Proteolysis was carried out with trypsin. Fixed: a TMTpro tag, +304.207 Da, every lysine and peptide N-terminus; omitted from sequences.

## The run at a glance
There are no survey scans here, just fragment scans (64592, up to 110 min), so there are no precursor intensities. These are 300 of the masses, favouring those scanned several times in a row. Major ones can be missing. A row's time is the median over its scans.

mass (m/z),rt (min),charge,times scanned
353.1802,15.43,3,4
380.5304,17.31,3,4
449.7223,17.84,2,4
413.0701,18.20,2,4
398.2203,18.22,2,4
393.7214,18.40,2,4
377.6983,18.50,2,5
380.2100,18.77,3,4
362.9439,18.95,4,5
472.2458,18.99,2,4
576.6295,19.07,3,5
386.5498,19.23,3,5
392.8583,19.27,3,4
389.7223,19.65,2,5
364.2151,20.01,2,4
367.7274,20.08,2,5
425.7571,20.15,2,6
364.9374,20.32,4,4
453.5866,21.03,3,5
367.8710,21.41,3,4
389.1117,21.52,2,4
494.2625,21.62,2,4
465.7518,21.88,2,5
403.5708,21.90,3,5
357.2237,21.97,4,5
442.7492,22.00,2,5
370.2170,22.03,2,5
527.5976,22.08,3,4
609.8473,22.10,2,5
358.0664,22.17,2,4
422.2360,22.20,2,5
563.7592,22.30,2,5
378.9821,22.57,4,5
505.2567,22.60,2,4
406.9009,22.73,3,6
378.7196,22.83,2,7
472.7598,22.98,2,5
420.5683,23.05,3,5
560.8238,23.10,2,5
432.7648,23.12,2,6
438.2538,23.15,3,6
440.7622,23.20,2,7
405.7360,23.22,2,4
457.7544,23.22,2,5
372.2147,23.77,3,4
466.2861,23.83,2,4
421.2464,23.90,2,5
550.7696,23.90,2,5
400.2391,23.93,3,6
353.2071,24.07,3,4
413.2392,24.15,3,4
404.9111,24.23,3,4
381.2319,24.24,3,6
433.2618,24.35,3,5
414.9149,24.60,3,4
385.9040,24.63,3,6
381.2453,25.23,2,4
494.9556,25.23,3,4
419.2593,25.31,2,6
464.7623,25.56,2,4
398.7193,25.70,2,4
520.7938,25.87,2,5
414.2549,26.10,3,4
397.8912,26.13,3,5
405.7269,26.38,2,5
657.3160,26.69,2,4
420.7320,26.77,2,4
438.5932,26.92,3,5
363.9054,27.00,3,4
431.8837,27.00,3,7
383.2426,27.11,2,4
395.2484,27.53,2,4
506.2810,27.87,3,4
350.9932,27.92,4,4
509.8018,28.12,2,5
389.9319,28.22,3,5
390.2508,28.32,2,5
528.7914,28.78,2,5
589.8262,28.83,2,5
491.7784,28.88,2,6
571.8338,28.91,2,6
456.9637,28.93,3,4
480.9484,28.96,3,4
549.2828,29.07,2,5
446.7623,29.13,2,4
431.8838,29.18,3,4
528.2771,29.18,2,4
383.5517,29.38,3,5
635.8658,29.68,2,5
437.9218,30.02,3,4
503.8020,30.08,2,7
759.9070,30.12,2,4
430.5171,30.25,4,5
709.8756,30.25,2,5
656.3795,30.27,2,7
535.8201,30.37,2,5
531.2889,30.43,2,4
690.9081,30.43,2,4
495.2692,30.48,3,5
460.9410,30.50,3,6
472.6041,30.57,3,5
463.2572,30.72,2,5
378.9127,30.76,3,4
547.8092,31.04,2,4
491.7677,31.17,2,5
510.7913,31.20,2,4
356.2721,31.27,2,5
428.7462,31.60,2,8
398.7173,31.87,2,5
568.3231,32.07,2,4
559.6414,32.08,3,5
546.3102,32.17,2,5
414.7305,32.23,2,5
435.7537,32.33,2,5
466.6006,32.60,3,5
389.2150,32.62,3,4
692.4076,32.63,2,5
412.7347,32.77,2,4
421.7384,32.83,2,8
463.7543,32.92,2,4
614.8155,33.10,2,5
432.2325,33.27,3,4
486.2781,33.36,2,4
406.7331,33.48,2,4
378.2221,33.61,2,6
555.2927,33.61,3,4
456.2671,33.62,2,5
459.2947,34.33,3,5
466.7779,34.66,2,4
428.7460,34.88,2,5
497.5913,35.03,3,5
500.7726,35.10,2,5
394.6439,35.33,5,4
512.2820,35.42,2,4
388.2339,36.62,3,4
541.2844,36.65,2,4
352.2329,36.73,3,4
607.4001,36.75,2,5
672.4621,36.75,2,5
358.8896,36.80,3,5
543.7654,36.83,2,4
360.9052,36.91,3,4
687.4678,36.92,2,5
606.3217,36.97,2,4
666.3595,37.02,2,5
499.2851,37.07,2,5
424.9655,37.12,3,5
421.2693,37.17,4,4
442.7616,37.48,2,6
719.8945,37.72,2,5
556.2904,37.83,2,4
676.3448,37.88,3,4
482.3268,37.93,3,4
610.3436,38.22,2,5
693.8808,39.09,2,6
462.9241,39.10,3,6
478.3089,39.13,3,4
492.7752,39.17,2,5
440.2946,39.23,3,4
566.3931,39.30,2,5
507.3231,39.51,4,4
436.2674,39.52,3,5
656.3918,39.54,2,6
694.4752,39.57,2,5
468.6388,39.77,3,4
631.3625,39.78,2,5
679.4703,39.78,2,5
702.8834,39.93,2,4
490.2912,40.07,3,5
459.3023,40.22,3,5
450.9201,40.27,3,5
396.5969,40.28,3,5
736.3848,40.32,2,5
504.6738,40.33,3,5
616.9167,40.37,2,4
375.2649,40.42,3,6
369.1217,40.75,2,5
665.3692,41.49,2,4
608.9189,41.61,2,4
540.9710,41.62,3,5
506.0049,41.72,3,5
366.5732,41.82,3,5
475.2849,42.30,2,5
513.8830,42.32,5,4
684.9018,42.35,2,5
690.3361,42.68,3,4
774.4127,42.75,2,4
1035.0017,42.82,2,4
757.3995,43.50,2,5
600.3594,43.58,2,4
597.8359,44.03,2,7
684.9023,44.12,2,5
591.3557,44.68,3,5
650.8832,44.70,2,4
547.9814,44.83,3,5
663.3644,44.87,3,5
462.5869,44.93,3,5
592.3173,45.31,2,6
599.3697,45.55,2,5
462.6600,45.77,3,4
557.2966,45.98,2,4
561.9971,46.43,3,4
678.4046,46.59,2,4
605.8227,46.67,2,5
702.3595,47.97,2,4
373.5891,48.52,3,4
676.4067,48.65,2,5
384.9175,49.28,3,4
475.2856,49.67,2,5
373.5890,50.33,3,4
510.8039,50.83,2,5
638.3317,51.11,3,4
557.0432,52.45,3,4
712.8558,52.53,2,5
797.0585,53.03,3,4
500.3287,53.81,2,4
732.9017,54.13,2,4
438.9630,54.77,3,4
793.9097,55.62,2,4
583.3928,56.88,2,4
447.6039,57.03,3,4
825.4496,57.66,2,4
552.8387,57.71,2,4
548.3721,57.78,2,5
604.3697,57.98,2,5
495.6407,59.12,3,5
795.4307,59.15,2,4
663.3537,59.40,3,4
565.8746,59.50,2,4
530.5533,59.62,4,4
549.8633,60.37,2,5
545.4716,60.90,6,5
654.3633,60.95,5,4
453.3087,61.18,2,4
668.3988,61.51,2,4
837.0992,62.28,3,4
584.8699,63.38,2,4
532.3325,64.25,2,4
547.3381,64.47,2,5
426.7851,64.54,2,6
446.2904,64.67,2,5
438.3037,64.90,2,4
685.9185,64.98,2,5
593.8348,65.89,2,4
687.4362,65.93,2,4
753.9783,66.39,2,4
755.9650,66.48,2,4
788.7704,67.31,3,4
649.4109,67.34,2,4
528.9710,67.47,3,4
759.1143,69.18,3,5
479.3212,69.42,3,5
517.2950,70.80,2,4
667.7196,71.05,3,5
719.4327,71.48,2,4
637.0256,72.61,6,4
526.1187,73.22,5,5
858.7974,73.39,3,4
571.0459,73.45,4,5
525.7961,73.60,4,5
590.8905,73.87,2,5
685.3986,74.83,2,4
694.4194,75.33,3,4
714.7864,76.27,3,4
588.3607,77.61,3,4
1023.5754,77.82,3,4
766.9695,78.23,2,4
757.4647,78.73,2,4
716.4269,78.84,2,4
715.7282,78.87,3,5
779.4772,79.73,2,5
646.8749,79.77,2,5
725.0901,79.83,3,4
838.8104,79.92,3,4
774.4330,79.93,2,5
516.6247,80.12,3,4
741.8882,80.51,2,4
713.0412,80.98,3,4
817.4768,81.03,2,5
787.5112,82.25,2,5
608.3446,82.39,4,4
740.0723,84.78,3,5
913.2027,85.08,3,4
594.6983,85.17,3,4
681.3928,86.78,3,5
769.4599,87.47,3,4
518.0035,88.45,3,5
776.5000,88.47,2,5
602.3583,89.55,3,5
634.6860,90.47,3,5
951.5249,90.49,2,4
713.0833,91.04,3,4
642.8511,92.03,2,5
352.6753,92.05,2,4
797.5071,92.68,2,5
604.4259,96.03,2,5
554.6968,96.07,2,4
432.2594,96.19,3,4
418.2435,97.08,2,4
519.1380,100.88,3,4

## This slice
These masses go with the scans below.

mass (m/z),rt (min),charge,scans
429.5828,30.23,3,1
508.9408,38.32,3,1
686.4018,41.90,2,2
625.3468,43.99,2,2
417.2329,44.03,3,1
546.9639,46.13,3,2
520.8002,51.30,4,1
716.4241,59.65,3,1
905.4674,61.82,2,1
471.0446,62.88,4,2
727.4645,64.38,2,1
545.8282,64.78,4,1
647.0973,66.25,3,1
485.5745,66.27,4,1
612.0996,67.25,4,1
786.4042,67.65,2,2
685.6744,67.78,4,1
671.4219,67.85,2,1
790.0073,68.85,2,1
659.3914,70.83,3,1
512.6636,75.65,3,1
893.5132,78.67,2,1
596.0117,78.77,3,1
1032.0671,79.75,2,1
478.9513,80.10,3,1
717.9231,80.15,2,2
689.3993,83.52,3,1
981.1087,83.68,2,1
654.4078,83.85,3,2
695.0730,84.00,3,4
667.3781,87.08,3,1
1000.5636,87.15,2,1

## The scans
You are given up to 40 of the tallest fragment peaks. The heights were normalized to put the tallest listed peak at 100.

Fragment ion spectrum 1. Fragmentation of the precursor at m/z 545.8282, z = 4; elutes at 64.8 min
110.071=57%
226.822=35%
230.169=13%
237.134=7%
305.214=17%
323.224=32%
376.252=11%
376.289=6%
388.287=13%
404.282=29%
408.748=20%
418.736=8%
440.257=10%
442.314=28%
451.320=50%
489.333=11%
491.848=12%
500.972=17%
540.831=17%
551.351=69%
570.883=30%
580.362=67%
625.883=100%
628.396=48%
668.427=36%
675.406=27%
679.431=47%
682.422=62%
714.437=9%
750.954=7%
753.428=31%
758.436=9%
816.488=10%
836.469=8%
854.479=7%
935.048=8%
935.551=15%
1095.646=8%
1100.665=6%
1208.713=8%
Rank 1: VFMATAN(+0.98)GTVKK, 90%
Marked peaks: {"451.320": "y1", "442.314": "y2 2+", "491.848": "y3 2+", "570.883": "y5 2+", "628.396": "y6 2+", "714.437": "y8 2+", "404.282": "b1", "551.351": "b2", "753.428": "b4", "854.479": "b5", "836.469": "b5-H2O", "376.289": "a1", "305.214": "intact tag"}

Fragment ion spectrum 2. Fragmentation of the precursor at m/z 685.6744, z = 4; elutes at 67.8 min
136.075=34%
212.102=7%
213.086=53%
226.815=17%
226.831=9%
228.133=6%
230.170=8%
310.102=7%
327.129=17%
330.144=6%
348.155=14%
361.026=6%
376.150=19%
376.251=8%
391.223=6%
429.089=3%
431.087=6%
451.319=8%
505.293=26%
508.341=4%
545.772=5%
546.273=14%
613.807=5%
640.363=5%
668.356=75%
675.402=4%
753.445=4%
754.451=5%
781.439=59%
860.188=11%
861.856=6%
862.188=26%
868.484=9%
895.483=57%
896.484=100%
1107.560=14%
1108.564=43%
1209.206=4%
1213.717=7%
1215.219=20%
Rank 1: GIYKLETIEGSKGK, 60%; alternatively something else, 40%
Marked peaks: {"451.319": "y1", "508.341": "y2", "1213.717": "y6", "136.075": "immonium Y"}

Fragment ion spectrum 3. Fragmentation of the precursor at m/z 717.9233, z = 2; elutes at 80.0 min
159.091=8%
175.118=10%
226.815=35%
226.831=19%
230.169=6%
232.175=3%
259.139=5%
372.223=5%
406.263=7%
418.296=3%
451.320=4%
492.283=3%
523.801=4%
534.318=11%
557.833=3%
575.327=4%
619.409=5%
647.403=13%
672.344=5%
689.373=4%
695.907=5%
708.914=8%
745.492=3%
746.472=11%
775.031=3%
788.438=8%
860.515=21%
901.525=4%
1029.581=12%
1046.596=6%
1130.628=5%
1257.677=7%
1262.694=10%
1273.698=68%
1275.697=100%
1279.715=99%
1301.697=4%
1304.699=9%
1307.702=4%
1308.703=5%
Rank 1: TQIVNWLTR, 99%
Marked peaks: {"175.118": "y1", "575.327": "y4", "689.373": "y5", "788.438": "y6", "901.525": "y7", "1029.581": "y8", "406.263": "b1", "534.318": "b2", "647.403": "b3", "746.472": "b4", "860.515": "b5", "1046.596": "b6", "259.139": "y2-NH3", "372.223": "y3-NH3", "672.344": "y5-NH3", "619.409": "a3", "708.914": "parent-H2O 2+", "159.091": "immonium W"}

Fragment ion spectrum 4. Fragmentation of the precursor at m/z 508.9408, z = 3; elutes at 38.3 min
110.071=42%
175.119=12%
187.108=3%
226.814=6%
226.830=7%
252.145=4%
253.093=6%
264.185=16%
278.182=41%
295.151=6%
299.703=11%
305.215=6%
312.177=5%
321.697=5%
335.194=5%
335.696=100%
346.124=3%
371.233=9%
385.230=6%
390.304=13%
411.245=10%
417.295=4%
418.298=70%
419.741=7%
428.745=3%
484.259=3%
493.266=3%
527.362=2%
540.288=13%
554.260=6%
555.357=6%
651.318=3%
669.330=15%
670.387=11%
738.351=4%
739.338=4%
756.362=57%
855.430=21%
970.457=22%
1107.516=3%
Rank 1: LHDVSEEVHR, 99%
Marked peaks: {"175.119": "y1", "312.177": "y2", "411.245": "y3", "540.288": "y4", "669.330": "y5", "756.362": "y6", "855.430": "y7", "970.457": "y8", "1107.516": "y9", "554.260": "y9 2+", "418.298": "b1", "555.357": "b2", "278.182": "b2 2+", "670.387": "b3", "335.696": "b3 2+", "385.230": "b4 2+", "428.745": "b5 2+", "493.266": "b6 2+", "295.151": "y2-NH3", "651.318": "y5-H2O", "738.351": "y6-H2O", "739.338": "y6-NH3", "419.741": "b5-H2O 2+", "484.259": "b6-H2O 2+", "390.304": "a1", "527.362": "a2", "187.108": "VS internal", "253.093": "HD internal", "346.124": "SEE internal", "110.071": "immonium H", "305.215": "intact tag"}

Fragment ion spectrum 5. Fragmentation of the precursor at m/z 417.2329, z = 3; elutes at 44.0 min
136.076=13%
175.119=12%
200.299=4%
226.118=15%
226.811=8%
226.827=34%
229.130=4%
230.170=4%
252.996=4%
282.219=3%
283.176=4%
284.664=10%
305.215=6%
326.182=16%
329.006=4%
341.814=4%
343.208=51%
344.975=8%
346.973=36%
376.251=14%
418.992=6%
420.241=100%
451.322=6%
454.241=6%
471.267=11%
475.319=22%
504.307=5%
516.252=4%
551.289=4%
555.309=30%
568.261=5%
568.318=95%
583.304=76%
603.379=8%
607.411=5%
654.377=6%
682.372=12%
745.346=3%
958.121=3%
Rank 1: DYVPQPAR, 99%
Marked peaks: {"175.119": "y1", "343.208": "y3", "471.267": "y4", "568.318": "y5", "284.664": "y5 2+", "420.241": "b1", "583.304": "b2", "682.372": "b3", "229.130": "y2-NH3", "326.182": "y3-NH3", "454.241": "y4-NH3", "551.289": "y5-NH3", "555.309": "a2", "654.377": "a3", "226.118": "PQ internal", "136.076": "immonium Y", "305.215": "intact tag"}

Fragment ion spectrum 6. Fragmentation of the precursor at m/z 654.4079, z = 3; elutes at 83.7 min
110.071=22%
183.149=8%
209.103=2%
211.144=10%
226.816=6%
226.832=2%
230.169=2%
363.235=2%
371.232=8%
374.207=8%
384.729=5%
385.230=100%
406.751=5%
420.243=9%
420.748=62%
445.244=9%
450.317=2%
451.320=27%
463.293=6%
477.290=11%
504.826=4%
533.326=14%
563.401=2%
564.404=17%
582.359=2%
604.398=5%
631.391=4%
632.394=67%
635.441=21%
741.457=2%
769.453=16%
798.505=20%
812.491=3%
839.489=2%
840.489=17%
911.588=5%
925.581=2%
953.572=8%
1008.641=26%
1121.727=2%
Rank 1: DLVHAIPLYAIK, 99%
Marked peaks: {"451.320": "y1", "564.404": "y2", "635.441": "y3", "798.505": "y4", "911.588": "y5", "1008.641": "y6", "504.826": "y6 2+", "1121.727": "y7", "420.243": "b1", "533.326": "b2", "632.394": "b3", "769.453": "b4", "385.230": "b4 2+", "840.489": "b5", "420.748": "b5 2+", "953.572": "b6", "477.290": "b6 2+", "582.359": "b8 2+", "604.398": "a3", "741.457": "a4", "812.491": "a5", "925.581": "a6", "183.149": "IP-CO internal", "209.103": "HA internal", "211.144": "IP internal", "374.207": "PLY internal", "445.244": "PLYA internal", "110.071": "immonium H"}

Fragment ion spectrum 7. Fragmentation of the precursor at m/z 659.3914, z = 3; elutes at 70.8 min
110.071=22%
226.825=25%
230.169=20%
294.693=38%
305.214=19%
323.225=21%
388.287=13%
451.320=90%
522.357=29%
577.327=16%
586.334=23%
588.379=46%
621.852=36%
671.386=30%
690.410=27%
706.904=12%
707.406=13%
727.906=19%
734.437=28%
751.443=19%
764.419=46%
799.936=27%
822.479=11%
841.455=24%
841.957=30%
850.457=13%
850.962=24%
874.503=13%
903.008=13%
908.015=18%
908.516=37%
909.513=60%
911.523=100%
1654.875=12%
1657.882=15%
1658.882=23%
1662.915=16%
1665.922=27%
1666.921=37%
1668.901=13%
Rank 1: NGTLPWLRPDAK, 90%
Marked peaks: {"451.320": "y1", "522.357": "y2", "734.437": "y4", "577.327": "b3", "690.410": "b4", "727.906": "b10 2+", "305.214": "intact tag"}

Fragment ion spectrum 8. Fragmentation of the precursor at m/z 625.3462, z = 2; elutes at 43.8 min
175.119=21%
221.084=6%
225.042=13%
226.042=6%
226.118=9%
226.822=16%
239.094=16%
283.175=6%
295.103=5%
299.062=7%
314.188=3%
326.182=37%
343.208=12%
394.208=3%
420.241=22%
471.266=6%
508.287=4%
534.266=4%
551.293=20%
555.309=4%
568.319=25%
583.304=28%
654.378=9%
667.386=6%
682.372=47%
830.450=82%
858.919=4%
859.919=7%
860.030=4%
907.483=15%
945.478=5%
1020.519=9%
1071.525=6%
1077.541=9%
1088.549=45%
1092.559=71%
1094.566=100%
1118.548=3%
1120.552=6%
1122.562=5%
Same neutral mass as scan 5, in a different charge state and at about the same time. Recurring here: that scan's b1, b2, b3, y1, y3, y4 and y5.
Rank 1: DYVPQPAR, 99%
Marked peaks: {"175.119": "y1", "343.208": "y3", "471.266": "y4", "568.319": "y5", "667.386": "y6", "830.450": "y7", "420.241": "b1", "583.304": "b2", "682.372": "b3", "907.483": "b5", "326.182": "y3-NH3", "551.293": "y5-NH3", "555.309": "a2", "654.378": "a3", "226.118": "PQ internal", "394.208": "PQPA internal"}

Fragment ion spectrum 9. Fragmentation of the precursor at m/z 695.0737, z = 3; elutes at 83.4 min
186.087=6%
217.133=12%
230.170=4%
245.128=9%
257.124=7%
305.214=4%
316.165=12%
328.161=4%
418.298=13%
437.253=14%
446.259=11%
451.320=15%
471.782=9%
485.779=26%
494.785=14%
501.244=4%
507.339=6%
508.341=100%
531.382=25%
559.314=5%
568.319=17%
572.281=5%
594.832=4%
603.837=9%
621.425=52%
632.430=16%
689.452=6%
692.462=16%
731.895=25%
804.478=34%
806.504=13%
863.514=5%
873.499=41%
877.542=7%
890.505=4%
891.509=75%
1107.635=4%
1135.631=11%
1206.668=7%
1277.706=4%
Rank 1: LLTGDSPFAANALGK, 99%
Marked peaks: {"451.320": "y1", "508.341": "y2", "621.425": "y3", "692.462": "y4", "806.504": "y5", "877.542": "y6", "418.298": "b1", "531.382": "b2", "632.430": "b3", "689.452": "b4", "804.478": "b5", "891.509": "b6", "1135.631": "b8", "1206.668": "b9", "1277.706": "b10", "873.499": "b6-H2O", "863.514": "a6", "1107.635": "a8", "186.087": "AN internal", "217.133": "PF-CO internal", "245.128": "PF internal", "257.124": "AAN internal", "316.165": "PFA internal", "328.161": "AANA internal", "501.244": "PFAAN internal", "572.281": "PFAANA internal", "305.214": "intact tag"}

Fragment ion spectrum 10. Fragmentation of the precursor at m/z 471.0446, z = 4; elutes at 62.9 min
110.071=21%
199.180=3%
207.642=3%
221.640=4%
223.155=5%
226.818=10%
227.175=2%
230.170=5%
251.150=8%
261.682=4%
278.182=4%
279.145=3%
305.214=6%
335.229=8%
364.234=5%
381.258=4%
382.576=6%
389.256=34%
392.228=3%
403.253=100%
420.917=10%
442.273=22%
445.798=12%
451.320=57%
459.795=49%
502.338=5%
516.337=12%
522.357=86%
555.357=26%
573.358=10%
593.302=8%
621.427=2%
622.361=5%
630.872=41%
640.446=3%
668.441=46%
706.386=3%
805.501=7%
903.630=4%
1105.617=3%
Rank 1: HIIHLINDVAK, 99%
Marked peaks: {"451.320": "y1", "522.357": "y2", "261.682": "y2 2+", "621.427": "y3", "442.273": "b1", "221.640": "b1 2+", "555.357": "b2", "278.182": "b2 2+", "668.441": "b3", "805.501": "b4", "403.253": "b4 2+", "459.795": "b5 2+", "516.337": "b6 2+", "573.358": "b7 2+", "382.576": "b7 3+", "630.872": "b8 2+", "420.917": "b8 3+", "622.361": "b8-NH3 2+", "640.446": "a3", "199.180": "II-CO internal", "223.155": "IH-CO internal", "227.175": "II internal", "251.150": "IH internal", "364.234": "IIH internal", "110.071": "immonium H", "305.214": "intact tag"}

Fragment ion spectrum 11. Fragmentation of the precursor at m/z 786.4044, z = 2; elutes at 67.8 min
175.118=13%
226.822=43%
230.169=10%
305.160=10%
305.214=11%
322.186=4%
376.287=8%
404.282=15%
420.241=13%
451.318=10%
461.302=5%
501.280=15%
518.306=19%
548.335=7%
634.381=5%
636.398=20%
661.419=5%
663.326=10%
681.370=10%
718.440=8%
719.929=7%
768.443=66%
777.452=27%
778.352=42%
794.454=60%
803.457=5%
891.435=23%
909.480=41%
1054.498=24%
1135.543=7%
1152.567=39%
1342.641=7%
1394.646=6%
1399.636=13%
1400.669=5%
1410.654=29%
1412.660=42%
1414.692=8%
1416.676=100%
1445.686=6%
Rank 1: DQDDIYPVFR, 99%
Marked peaks: {"175.118": "y1", "322.186": "y2", "518.306": "y4", "681.370": "y5", "794.454": "y6", "909.480": "y7", "1152.567": "y9", "420.241": "b1", "663.326": "b3", "778.352": "b4", "891.435": "b5", "1054.498": "b6", "305.160": "y2-NH3", "501.280": "y4-NH3", "1135.543": "y9-NH3", "305.214": "intact tag"}

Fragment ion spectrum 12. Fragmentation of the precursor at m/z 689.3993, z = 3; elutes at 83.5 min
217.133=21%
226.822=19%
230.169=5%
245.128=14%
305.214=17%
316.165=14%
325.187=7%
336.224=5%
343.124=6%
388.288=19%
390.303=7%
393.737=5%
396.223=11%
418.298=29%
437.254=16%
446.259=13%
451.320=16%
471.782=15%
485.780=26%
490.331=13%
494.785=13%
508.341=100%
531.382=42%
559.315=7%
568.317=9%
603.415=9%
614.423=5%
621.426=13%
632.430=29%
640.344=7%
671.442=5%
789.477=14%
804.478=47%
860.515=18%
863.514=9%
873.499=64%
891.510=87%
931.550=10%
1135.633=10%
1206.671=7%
Relative to scan 9, the neutral mass is about 17.02 Da lighter. Recurring here: scan 9's b3, b5, b6, b8, b9, y1, y2 and y3. Shifted by that mass: scan 9's y5 to 789.477, y6 to 860.515.
Rank 1: LLTGDSPFAAN(-17.03)ALGK, 75%; alternatively something else, 25%
Marked peaks: {"451.320": "y1", "508.341": "y2", "621.426": "y3", "789.477": "y5", "860.515": "y6", "931.550": "y7", "418.298": "b1", "531.382": "b2", "632.430": "b3", "804.478": "b5", "891.510": "b6", "1135.633": "b8", "1206.671": "b9", "490.331": "y2-H2O", "603.415": "y3-H2O", "614.423": "b3-H2O", "671.442": "b4-H2O", "873.499": "b6-H2O", "390.303": "a1", "863.514": "a6", "217.133": "PF-CO internal", "245.128": "PF internal", "316.165": "PFA internal", "305.214": "intact tag"}

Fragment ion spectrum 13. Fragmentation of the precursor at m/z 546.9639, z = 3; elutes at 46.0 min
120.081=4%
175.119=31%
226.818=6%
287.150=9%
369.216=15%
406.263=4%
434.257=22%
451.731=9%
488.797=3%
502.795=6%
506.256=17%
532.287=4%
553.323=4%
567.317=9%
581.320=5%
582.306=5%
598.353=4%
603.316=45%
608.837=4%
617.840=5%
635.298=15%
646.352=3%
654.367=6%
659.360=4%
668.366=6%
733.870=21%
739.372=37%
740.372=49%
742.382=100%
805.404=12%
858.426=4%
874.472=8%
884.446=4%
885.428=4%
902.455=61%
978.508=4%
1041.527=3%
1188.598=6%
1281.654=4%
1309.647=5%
Rank 1: EFRPGIETTER, 99%
Marked peaks: {"175.119": "y1", "506.256": "y4", "635.298": "y5", "805.404": "y7", "902.455": "y8", "451.731": "y8 2+", "603.316": "y10 2+", "434.257": "b1", "581.320": "b2", "369.216": "b3 2+", "502.795": "b6 2+", "567.317": "b7 2+", "617.840": "b8 2+", "668.366": "b9 2+", "884.446": "y8-H2O", "885.428": "y8-NH3", "1041.527": "y9-NH3", "1188.598": "y10-NH3", "874.472": "b5-NH3", "608.837": "b8-H2O 2+", "659.360": "b9-H2O 2+", "406.263": "a1", "120.081": "immonium F"}

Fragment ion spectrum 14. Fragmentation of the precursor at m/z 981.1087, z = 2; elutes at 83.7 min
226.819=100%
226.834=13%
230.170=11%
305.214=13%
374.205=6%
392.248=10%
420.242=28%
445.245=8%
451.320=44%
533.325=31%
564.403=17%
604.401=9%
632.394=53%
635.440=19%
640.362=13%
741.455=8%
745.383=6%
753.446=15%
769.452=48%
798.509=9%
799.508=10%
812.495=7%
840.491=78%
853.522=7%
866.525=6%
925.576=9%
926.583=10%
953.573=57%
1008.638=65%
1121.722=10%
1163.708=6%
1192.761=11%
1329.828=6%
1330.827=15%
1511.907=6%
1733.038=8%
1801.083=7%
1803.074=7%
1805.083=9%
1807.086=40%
Same neutral mass as scan 6, at another charge and at about the same time. Shared peaks include that scan's b5, b6, y1, y2, y3, y4, y6 and y7.
Rank 1: DLVHAIPLYAIK, 99%
Marked peaks: {"451.320": "y1", "564.403": "y2", "635.440": "y3", "798.509": "y4", "1008.638": "y6", "1121.722": "y7", "1192.761": "y8", "1329.828": "y9", "420.242": "b1", "533.325": "b2", "632.394": "b3", "769.452": "b4", "840.491": "b5", "953.573": "b6", "1163.708": "b8", "392.248": "a1", "604.401": "a3", "741.455": "a4", "812.495": "a5", "925.576": "a6", "374.205": "PLY internal", "445.245": "PLYA internal", "305.214": "intact tag", "926.583": "a6 isotope"}

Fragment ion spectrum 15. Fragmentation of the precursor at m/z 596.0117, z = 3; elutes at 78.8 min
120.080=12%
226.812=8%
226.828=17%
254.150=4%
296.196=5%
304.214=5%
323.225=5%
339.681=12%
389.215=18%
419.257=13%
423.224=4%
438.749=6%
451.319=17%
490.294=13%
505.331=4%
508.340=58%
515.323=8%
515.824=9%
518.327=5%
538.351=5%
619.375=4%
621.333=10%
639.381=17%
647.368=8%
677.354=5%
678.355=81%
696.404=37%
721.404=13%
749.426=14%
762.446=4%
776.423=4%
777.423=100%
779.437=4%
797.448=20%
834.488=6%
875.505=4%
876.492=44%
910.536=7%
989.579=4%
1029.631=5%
Rank 1: NAMGVVLTGMGK, 99%
Marked peaks: {"451.319": "y1", "508.340": "y2", "639.381": "y3", "696.404": "y4", "797.448": "y5", "910.536": "y6", "419.257": "b1", "490.294": "b2", "621.333": "b3", "678.355": "b4", "777.423": "b5", "876.492": "b6", "989.579": "b7", "779.437": "y5-H2O", "749.426": "a5"}

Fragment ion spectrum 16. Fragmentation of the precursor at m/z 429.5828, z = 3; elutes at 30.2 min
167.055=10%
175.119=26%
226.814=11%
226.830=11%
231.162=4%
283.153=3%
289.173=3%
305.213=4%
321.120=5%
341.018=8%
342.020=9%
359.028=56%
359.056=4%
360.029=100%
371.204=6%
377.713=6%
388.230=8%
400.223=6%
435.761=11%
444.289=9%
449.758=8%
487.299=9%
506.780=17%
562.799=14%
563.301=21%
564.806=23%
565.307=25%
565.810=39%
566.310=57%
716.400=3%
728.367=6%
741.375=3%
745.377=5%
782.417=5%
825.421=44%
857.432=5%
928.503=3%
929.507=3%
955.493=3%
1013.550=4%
Rank 1: no peptide assigned

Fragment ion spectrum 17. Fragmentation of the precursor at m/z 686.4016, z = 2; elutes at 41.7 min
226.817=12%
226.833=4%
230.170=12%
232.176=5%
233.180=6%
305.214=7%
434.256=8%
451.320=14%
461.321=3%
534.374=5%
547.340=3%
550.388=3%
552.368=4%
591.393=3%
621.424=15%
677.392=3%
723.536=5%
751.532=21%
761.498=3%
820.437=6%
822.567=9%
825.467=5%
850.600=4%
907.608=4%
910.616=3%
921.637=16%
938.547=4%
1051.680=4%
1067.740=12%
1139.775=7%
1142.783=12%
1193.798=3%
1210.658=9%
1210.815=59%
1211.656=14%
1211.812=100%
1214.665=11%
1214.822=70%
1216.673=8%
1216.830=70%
Rank 1: EISGETK, 90%
Marked peaks: {"451.320": "y1", "552.368": "y2", "825.467": "y5", "938.547": "y6", "434.256": "b1", "547.340": "b2", "820.437": "b5", "677.392": "parent-H2O 2+", "305.214": "intact tag"}

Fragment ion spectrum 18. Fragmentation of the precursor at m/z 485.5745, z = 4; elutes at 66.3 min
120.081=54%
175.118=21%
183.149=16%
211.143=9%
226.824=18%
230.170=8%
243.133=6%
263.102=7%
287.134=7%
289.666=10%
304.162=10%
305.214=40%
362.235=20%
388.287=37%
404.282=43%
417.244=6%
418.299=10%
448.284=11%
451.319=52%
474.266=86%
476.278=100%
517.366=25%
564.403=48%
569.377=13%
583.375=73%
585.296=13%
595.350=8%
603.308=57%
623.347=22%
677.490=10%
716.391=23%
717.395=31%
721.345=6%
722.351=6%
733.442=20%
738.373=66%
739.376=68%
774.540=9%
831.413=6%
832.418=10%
Rank 1: VITDKPIIK, 99%
Marked peaks: {"451.319": "y1", "564.403": "y2", "677.490": "y3", "774.540": "y4", "404.282": "b1", "517.366": "b2", "733.442": "b4", "583.375": "b5 2+", "305.214": "intact tag"}
Looks chimeric with: GNFDLEGLER/3 at m/z 485.26, with y1 175.118, y2 304.162, y3 417.244, y4 474.266, b2 476.278, y5 603.308, b3 623.347, y6 716.391, b4 738.373

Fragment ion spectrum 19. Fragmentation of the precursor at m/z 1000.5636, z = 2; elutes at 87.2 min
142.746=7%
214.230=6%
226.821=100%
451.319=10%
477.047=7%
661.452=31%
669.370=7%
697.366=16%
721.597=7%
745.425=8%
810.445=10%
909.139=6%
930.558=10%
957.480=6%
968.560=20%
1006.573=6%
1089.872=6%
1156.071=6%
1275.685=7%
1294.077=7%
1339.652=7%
Rank 1: NMFLM(+15.99)LGPDPLK, 99%
Marked peaks: {"451.319": "y1", "661.452": "y3", "930.558": "y6", "697.366": "b3", "810.445": "b4", "957.480": "b5", "1339.652": "b9", "1006.573": "b6-CH4SO", "669.370": "a3", "968.560": "parent-CH4SO 2+"}

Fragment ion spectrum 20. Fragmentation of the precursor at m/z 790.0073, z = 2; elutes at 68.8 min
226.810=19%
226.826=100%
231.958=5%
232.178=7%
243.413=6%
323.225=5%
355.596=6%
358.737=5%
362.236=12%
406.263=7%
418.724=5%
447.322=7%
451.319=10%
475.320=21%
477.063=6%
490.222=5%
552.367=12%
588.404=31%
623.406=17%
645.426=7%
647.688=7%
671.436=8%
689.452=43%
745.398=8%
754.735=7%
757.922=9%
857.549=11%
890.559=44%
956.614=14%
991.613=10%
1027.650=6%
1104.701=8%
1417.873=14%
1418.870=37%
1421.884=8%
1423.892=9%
Rank 1: GLLTPAVATK, 99%
Marked peaks: {"451.319": "y1", "552.367": "y2", "623.406": "y3", "890.559": "y6", "991.613": "y7", "1104.701": "y8", "362.236": "b1", "475.320": "b2", "588.404": "b3", "689.452": "b4", "857.549": "b6", "956.614": "b7", "1027.650": "b8", "671.436": "b4-H2O", "447.322": "a2"}

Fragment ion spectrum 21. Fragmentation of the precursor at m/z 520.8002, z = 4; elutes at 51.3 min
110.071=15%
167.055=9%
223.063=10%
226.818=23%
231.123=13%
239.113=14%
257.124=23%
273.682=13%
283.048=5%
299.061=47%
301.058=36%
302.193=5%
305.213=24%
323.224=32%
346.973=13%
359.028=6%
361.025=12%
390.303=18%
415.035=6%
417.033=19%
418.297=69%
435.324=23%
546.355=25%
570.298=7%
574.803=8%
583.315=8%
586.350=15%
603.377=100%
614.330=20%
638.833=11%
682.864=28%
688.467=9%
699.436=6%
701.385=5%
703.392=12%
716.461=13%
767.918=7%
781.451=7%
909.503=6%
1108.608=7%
Rank 1: LQGIAQQNSFKHT, 99%
Marked peaks: {"257.124": "y2", "583.315": "y7 2+", "682.864": "y9 2+", "767.918": "y11 2+", "418.297": "b1", "546.355": "b2", "603.377": "b3", "716.461": "b4", "239.113": "y2-H2O", "574.803": "y7-NH3 2+", "638.833": "y8-NH3 2+", "586.350": "b3-NH3", "699.436": "b4-NH3", "390.303": "a1", "688.467": "a4", "781.451": "NSFK internal", "110.071": "immonium H", "305.213": "intact tag"}

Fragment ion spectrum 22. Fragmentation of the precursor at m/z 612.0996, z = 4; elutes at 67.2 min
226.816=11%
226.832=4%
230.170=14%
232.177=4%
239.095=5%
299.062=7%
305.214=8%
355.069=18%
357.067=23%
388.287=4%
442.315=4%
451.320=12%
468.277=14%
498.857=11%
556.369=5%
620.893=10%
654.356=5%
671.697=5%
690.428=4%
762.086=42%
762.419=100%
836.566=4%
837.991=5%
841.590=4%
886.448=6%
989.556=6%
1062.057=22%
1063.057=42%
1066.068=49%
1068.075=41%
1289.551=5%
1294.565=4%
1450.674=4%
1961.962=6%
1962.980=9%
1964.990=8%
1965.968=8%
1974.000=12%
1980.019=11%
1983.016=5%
Rank 1: YWTMYREDLKK, 90%
Marked peaks: {"451.320": "y1", "442.315": "y2 2+", "498.857": "y3 2+", "556.369": "y4 2+", "620.893": "y5 2+", "989.556": "y10 2+", "468.277": "b1", "654.356": "b2", "886.448": "b4", "690.428": "y6-NH3 2+", "305.214": "intact tag"}

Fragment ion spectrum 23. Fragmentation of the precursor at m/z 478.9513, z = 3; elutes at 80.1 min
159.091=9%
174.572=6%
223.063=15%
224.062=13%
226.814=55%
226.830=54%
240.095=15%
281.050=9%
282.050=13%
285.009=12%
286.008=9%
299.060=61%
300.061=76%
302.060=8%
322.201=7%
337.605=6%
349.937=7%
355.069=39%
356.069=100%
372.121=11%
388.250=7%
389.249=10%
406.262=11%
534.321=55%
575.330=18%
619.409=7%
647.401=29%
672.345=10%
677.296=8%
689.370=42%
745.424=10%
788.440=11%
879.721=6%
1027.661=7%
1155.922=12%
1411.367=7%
The same neutral mass as scan 3, at another charge and at about the same time. The peaks in common include scan 3's b1, b2, b3, y4, y5 and y6.
Rank 1: TQIVNWLTR, 99%
Marked peaks: {"389.249": "y3", "575.330": "y4", "689.370": "y5", "788.440": "y6", "406.262": "b1", "534.321": "b2", "647.401": "b3", "672.345": "y5-NH3", "619.409": "a3", "159.091": "immonium W"}

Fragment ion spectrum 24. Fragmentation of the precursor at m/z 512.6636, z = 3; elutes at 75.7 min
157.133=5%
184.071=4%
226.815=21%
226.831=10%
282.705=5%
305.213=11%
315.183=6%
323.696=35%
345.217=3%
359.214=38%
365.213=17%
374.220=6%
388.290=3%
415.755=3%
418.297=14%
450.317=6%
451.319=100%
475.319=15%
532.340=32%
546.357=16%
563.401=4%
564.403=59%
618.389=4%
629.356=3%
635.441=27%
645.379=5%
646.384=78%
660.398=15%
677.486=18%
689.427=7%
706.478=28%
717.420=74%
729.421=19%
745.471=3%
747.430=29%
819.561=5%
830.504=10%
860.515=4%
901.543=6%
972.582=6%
Rank 1: LNNALAAIK, 99%
Marked peaks: {"451.319": "y1", "564.403": "y2", "282.705": "y2 2+", "635.441": "y3", "706.478": "y4", "819.561": "y5", "418.297": "b1", "532.340": "b2", "646.384": "b3", "717.420": "b4", "830.504": "b5", "901.543": "b6", "972.582": "b7", "629.356": "b3-NH3", "618.389": "a3", "689.427": "a4", "305.213": "intact tag"}
Looks chimeric with: GIANSILIK/3 at m/z 513.00, with b2 475.319, b3 546.357, b4 660.398, y3 677.486, b5 747.430, b6 860.515

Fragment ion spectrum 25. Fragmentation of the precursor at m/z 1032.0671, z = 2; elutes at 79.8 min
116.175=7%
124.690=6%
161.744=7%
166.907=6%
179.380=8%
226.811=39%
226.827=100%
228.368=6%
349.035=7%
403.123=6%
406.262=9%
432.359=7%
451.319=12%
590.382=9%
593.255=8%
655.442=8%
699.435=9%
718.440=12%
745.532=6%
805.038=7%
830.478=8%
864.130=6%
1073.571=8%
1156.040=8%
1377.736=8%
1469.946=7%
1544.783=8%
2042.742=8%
Rank 1: TLAQTGNGWMTFK, 99%
Marked peaks: {"451.319": "y1", "699.435": "y3", "830.478": "y4", "1073.571": "y6", "1544.783": "y11", "406.262": "b1", "590.382": "b3", "718.440": "b4"}

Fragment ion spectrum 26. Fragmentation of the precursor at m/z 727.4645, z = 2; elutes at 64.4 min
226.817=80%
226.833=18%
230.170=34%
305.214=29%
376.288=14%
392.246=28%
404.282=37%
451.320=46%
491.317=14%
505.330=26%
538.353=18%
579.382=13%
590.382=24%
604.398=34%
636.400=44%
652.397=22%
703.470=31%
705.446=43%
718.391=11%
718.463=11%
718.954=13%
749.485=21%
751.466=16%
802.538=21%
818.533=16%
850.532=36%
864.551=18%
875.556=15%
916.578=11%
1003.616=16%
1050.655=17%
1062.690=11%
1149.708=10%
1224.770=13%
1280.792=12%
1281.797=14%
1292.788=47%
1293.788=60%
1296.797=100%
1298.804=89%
Rank 1: VSVLVNSK, 98%
Marked peaks: {"451.320": "y1", "538.353": "y2", "652.397": "y3", "751.466": "y4", "864.551": "y5", "1050.655": "y7", "404.282": "b1", "491.317": "b2", "590.382": "b3", "703.470": "b4", "802.538": "b5", "916.578": "b6", "1003.616": "b7", "376.288": "a1", "718.463": "parent-H2O 2+", "718.954": "parent-NH3 2+", "305.214": "intact tag"}

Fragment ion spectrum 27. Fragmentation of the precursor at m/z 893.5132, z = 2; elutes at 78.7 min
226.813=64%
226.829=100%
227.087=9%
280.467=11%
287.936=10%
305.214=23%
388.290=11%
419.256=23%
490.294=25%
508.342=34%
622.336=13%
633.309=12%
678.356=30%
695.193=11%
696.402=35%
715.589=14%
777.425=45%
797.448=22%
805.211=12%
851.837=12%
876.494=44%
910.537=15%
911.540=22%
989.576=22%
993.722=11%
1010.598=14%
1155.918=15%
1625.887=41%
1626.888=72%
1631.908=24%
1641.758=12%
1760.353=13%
Same neutral mass as scan 15, at another charge and at about the same time. Recurring here: scan 15's b4, b5, b6, b7, y2, y4, y5 and y6.
Rank 1: NAMGVVLTGMGK, 99%
Marked peaks: {"508.342": "y2", "696.402": "y4", "797.448": "y5", "910.537": "y6", "419.256": "b1", "490.294": "b2", "678.356": "b4", "777.425": "b5", "876.494": "b6", "989.576": "b7", "305.214": "intact tag"}

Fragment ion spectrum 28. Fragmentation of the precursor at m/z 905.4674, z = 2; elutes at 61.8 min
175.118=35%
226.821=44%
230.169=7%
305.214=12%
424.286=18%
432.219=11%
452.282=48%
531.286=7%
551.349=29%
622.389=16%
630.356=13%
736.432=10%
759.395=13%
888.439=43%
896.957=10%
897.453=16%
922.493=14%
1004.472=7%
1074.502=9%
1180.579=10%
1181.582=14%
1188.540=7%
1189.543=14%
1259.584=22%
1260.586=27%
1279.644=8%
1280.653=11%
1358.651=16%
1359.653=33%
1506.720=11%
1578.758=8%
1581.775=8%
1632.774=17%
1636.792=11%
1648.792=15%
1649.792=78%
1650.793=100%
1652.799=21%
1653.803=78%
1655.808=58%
Rank 1: FVANADEEVVAADR, 99%
Marked peaks: {"175.118": "y1", "432.219": "y4", "531.286": "y5", "630.356": "y6", "759.395": "y7", "888.439": "y8", "1074.502": "y10", "1188.540": "y11", "1259.584": "y12", "1358.651": "y13", "452.282": "b1", "551.349": "b2", "622.389": "b3", "736.432": "b4", "922.493": "b6", "1180.579": "b8", "1279.644": "b9", "424.286": "a1", "896.957": "parent-NH3 2+", "305.214": "intact tag", "897.453": "parent-NH3 2+ isotope", "1181.582": "b8 isotope", "1260.586": "y12 isotope", "1280.653": "b9 isotope"}

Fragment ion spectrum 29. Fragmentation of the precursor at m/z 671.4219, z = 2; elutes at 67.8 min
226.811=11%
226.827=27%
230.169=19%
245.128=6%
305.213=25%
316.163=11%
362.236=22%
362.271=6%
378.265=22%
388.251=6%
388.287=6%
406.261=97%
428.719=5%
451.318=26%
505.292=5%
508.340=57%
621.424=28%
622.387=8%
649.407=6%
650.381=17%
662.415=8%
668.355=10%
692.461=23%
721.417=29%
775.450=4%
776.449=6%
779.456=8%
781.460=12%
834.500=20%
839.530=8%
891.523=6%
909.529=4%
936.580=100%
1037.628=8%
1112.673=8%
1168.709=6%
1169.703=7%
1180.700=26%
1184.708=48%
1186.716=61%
Rank 1: TPFALGK, 99%
Marked peaks: {"451.318": "y1", "508.340": "y2", "621.424": "y3", "692.461": "y4", "839.530": "y5", "936.580": "y6", "406.261": "b1", "650.381": "b3", "721.417": "b4", "834.500": "b5", "891.523": "b6", "378.265": "a1", "622.387": "a3", "662.415": "parent-H2O 2+", "245.128": "PF internal", "316.163": "PFA internal", "305.213": "intact tag"}

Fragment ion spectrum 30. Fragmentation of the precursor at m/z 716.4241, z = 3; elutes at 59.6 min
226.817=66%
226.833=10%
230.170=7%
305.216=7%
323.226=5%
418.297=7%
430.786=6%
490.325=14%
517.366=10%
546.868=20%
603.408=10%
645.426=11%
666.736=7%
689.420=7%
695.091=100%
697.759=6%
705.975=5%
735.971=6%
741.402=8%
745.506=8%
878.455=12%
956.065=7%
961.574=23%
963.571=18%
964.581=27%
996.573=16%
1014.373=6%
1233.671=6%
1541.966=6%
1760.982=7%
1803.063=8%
Rank 1: LKEIIHQQM(+15.99)GGLR, 90%
Marked peaks: {"418.297": "b1", "490.325": "b3 2+", "546.868": "b4 2+", "603.408": "b5 2+", "735.971": "b7 2+", "1803.063": "b10", "741.402": "y7-CH4SO", "878.455": "y8-CH4SO", "1233.671": "y11-CH4SO", "695.091": "parent-CH4SO 3+", "305.216": "intact tag"}

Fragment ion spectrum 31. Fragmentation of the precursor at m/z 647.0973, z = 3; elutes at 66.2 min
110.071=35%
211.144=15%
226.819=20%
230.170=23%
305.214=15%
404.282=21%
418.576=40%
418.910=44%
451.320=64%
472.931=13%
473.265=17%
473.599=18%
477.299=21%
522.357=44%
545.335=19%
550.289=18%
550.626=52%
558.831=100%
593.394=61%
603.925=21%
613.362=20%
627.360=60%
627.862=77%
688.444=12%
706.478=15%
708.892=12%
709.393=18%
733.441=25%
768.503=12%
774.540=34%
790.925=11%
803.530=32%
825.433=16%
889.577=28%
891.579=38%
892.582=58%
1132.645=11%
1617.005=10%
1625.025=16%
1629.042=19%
Same neutral mass as scan 18, at another charge and at about the same time. Shared peaks include that scan's b1, b4, y1 and y4.
Rank 1: VITDKPIIK, 99%
Marked peaks: {"451.320": "y1", "774.540": "y4", "603.925": "y5 2+", "768.503": "y8 2+", "404.282": "b1", "733.441": "b4", "688.444": "b7 2+", "305.214": "intact tag"}

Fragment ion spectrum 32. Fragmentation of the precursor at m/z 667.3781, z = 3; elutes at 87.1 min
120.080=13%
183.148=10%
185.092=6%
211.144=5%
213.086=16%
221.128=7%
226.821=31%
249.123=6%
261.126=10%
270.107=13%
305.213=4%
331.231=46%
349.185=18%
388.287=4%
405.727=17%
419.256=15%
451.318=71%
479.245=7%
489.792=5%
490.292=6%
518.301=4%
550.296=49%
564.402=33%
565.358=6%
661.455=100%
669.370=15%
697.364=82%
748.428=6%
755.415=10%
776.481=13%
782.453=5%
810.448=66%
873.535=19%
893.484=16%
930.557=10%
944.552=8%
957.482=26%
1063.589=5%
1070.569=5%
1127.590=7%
The same neutral mass as scan 19, at another charge and at about the same time. Shared peaks include scan 19's b3, b4, b5, y1, y3 and y6.
Rank 1: NMFLM(+15.99)LGPDPLK, 99%
Marked peaks: {"451.318": "y1", "564.402": "y2", "661.455": "y3", "331.231": "y3 2+", "776.481": "y4", "873.535": "y5", "930.557": "y6", "419.256": "b1", "550.296": "b2", "697.364": "b3", "810.448": "b4", "957.482": "b5", "1070.569": "b6", "1127.590": "b7", "893.484": "b5-CH4SO", "1063.589": "b7-CH4SO", "669.370": "a3", "782.453": "a4", "183.148": "PL-CO internal", "185.092": "PD-CO internal", "211.144": "PL internal", "213.086": "PD internal", "261.126": "LM(+15.99) internal", "270.107": "GPD internal", "120.080": "immonium F", "305.213": "intact tag"}

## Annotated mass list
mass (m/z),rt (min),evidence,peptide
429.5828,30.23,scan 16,unassigned
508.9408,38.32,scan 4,LHDVSEEVHR
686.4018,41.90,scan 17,EISGETK
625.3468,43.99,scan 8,DYVPQPAR
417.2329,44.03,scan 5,DYVPQPAR
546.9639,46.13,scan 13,EFRPGIETTER
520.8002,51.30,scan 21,LQGIAQQNSFKHT
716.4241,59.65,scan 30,LKEIIHQQM(+15.99)GGLR
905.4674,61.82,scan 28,FVANADEEVVAADR
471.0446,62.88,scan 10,HIIHLINDVAK
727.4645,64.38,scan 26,VSVLVNSK
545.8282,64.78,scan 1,VFMATAN(+0.98)GTVKK
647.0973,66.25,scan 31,VITDKPIIK
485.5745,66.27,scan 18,VITDKPIIK
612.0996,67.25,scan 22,YWTMYREDLKK
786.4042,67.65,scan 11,DQDDIYPVFR
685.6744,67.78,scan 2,GIYKLETIEGSKGK (uncertain)
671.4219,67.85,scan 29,TPFALGK
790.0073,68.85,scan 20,GLLTPAVATK
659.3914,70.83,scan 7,NGTLPWLRPDAK
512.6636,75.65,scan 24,LNNALAAIK
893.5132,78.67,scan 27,NAMGVVLTGMGK
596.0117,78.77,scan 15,NAMGVVLTGMGK
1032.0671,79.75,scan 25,TLAQTGNGWMTFK
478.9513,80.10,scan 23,TQIVNWLTR
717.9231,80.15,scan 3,TQIVNWLTR
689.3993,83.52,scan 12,LLTGDSPFAAN(-17.03)ALGK (uncertain)
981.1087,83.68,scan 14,DLVHAIPLYAIK
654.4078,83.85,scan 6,DLVHAIPLYAIK
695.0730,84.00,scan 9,LLTGDSPFAANALGK
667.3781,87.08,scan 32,NMFLM(+15.99)LGPDPLK
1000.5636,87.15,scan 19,NMFLM(+15.99)LGPDPLK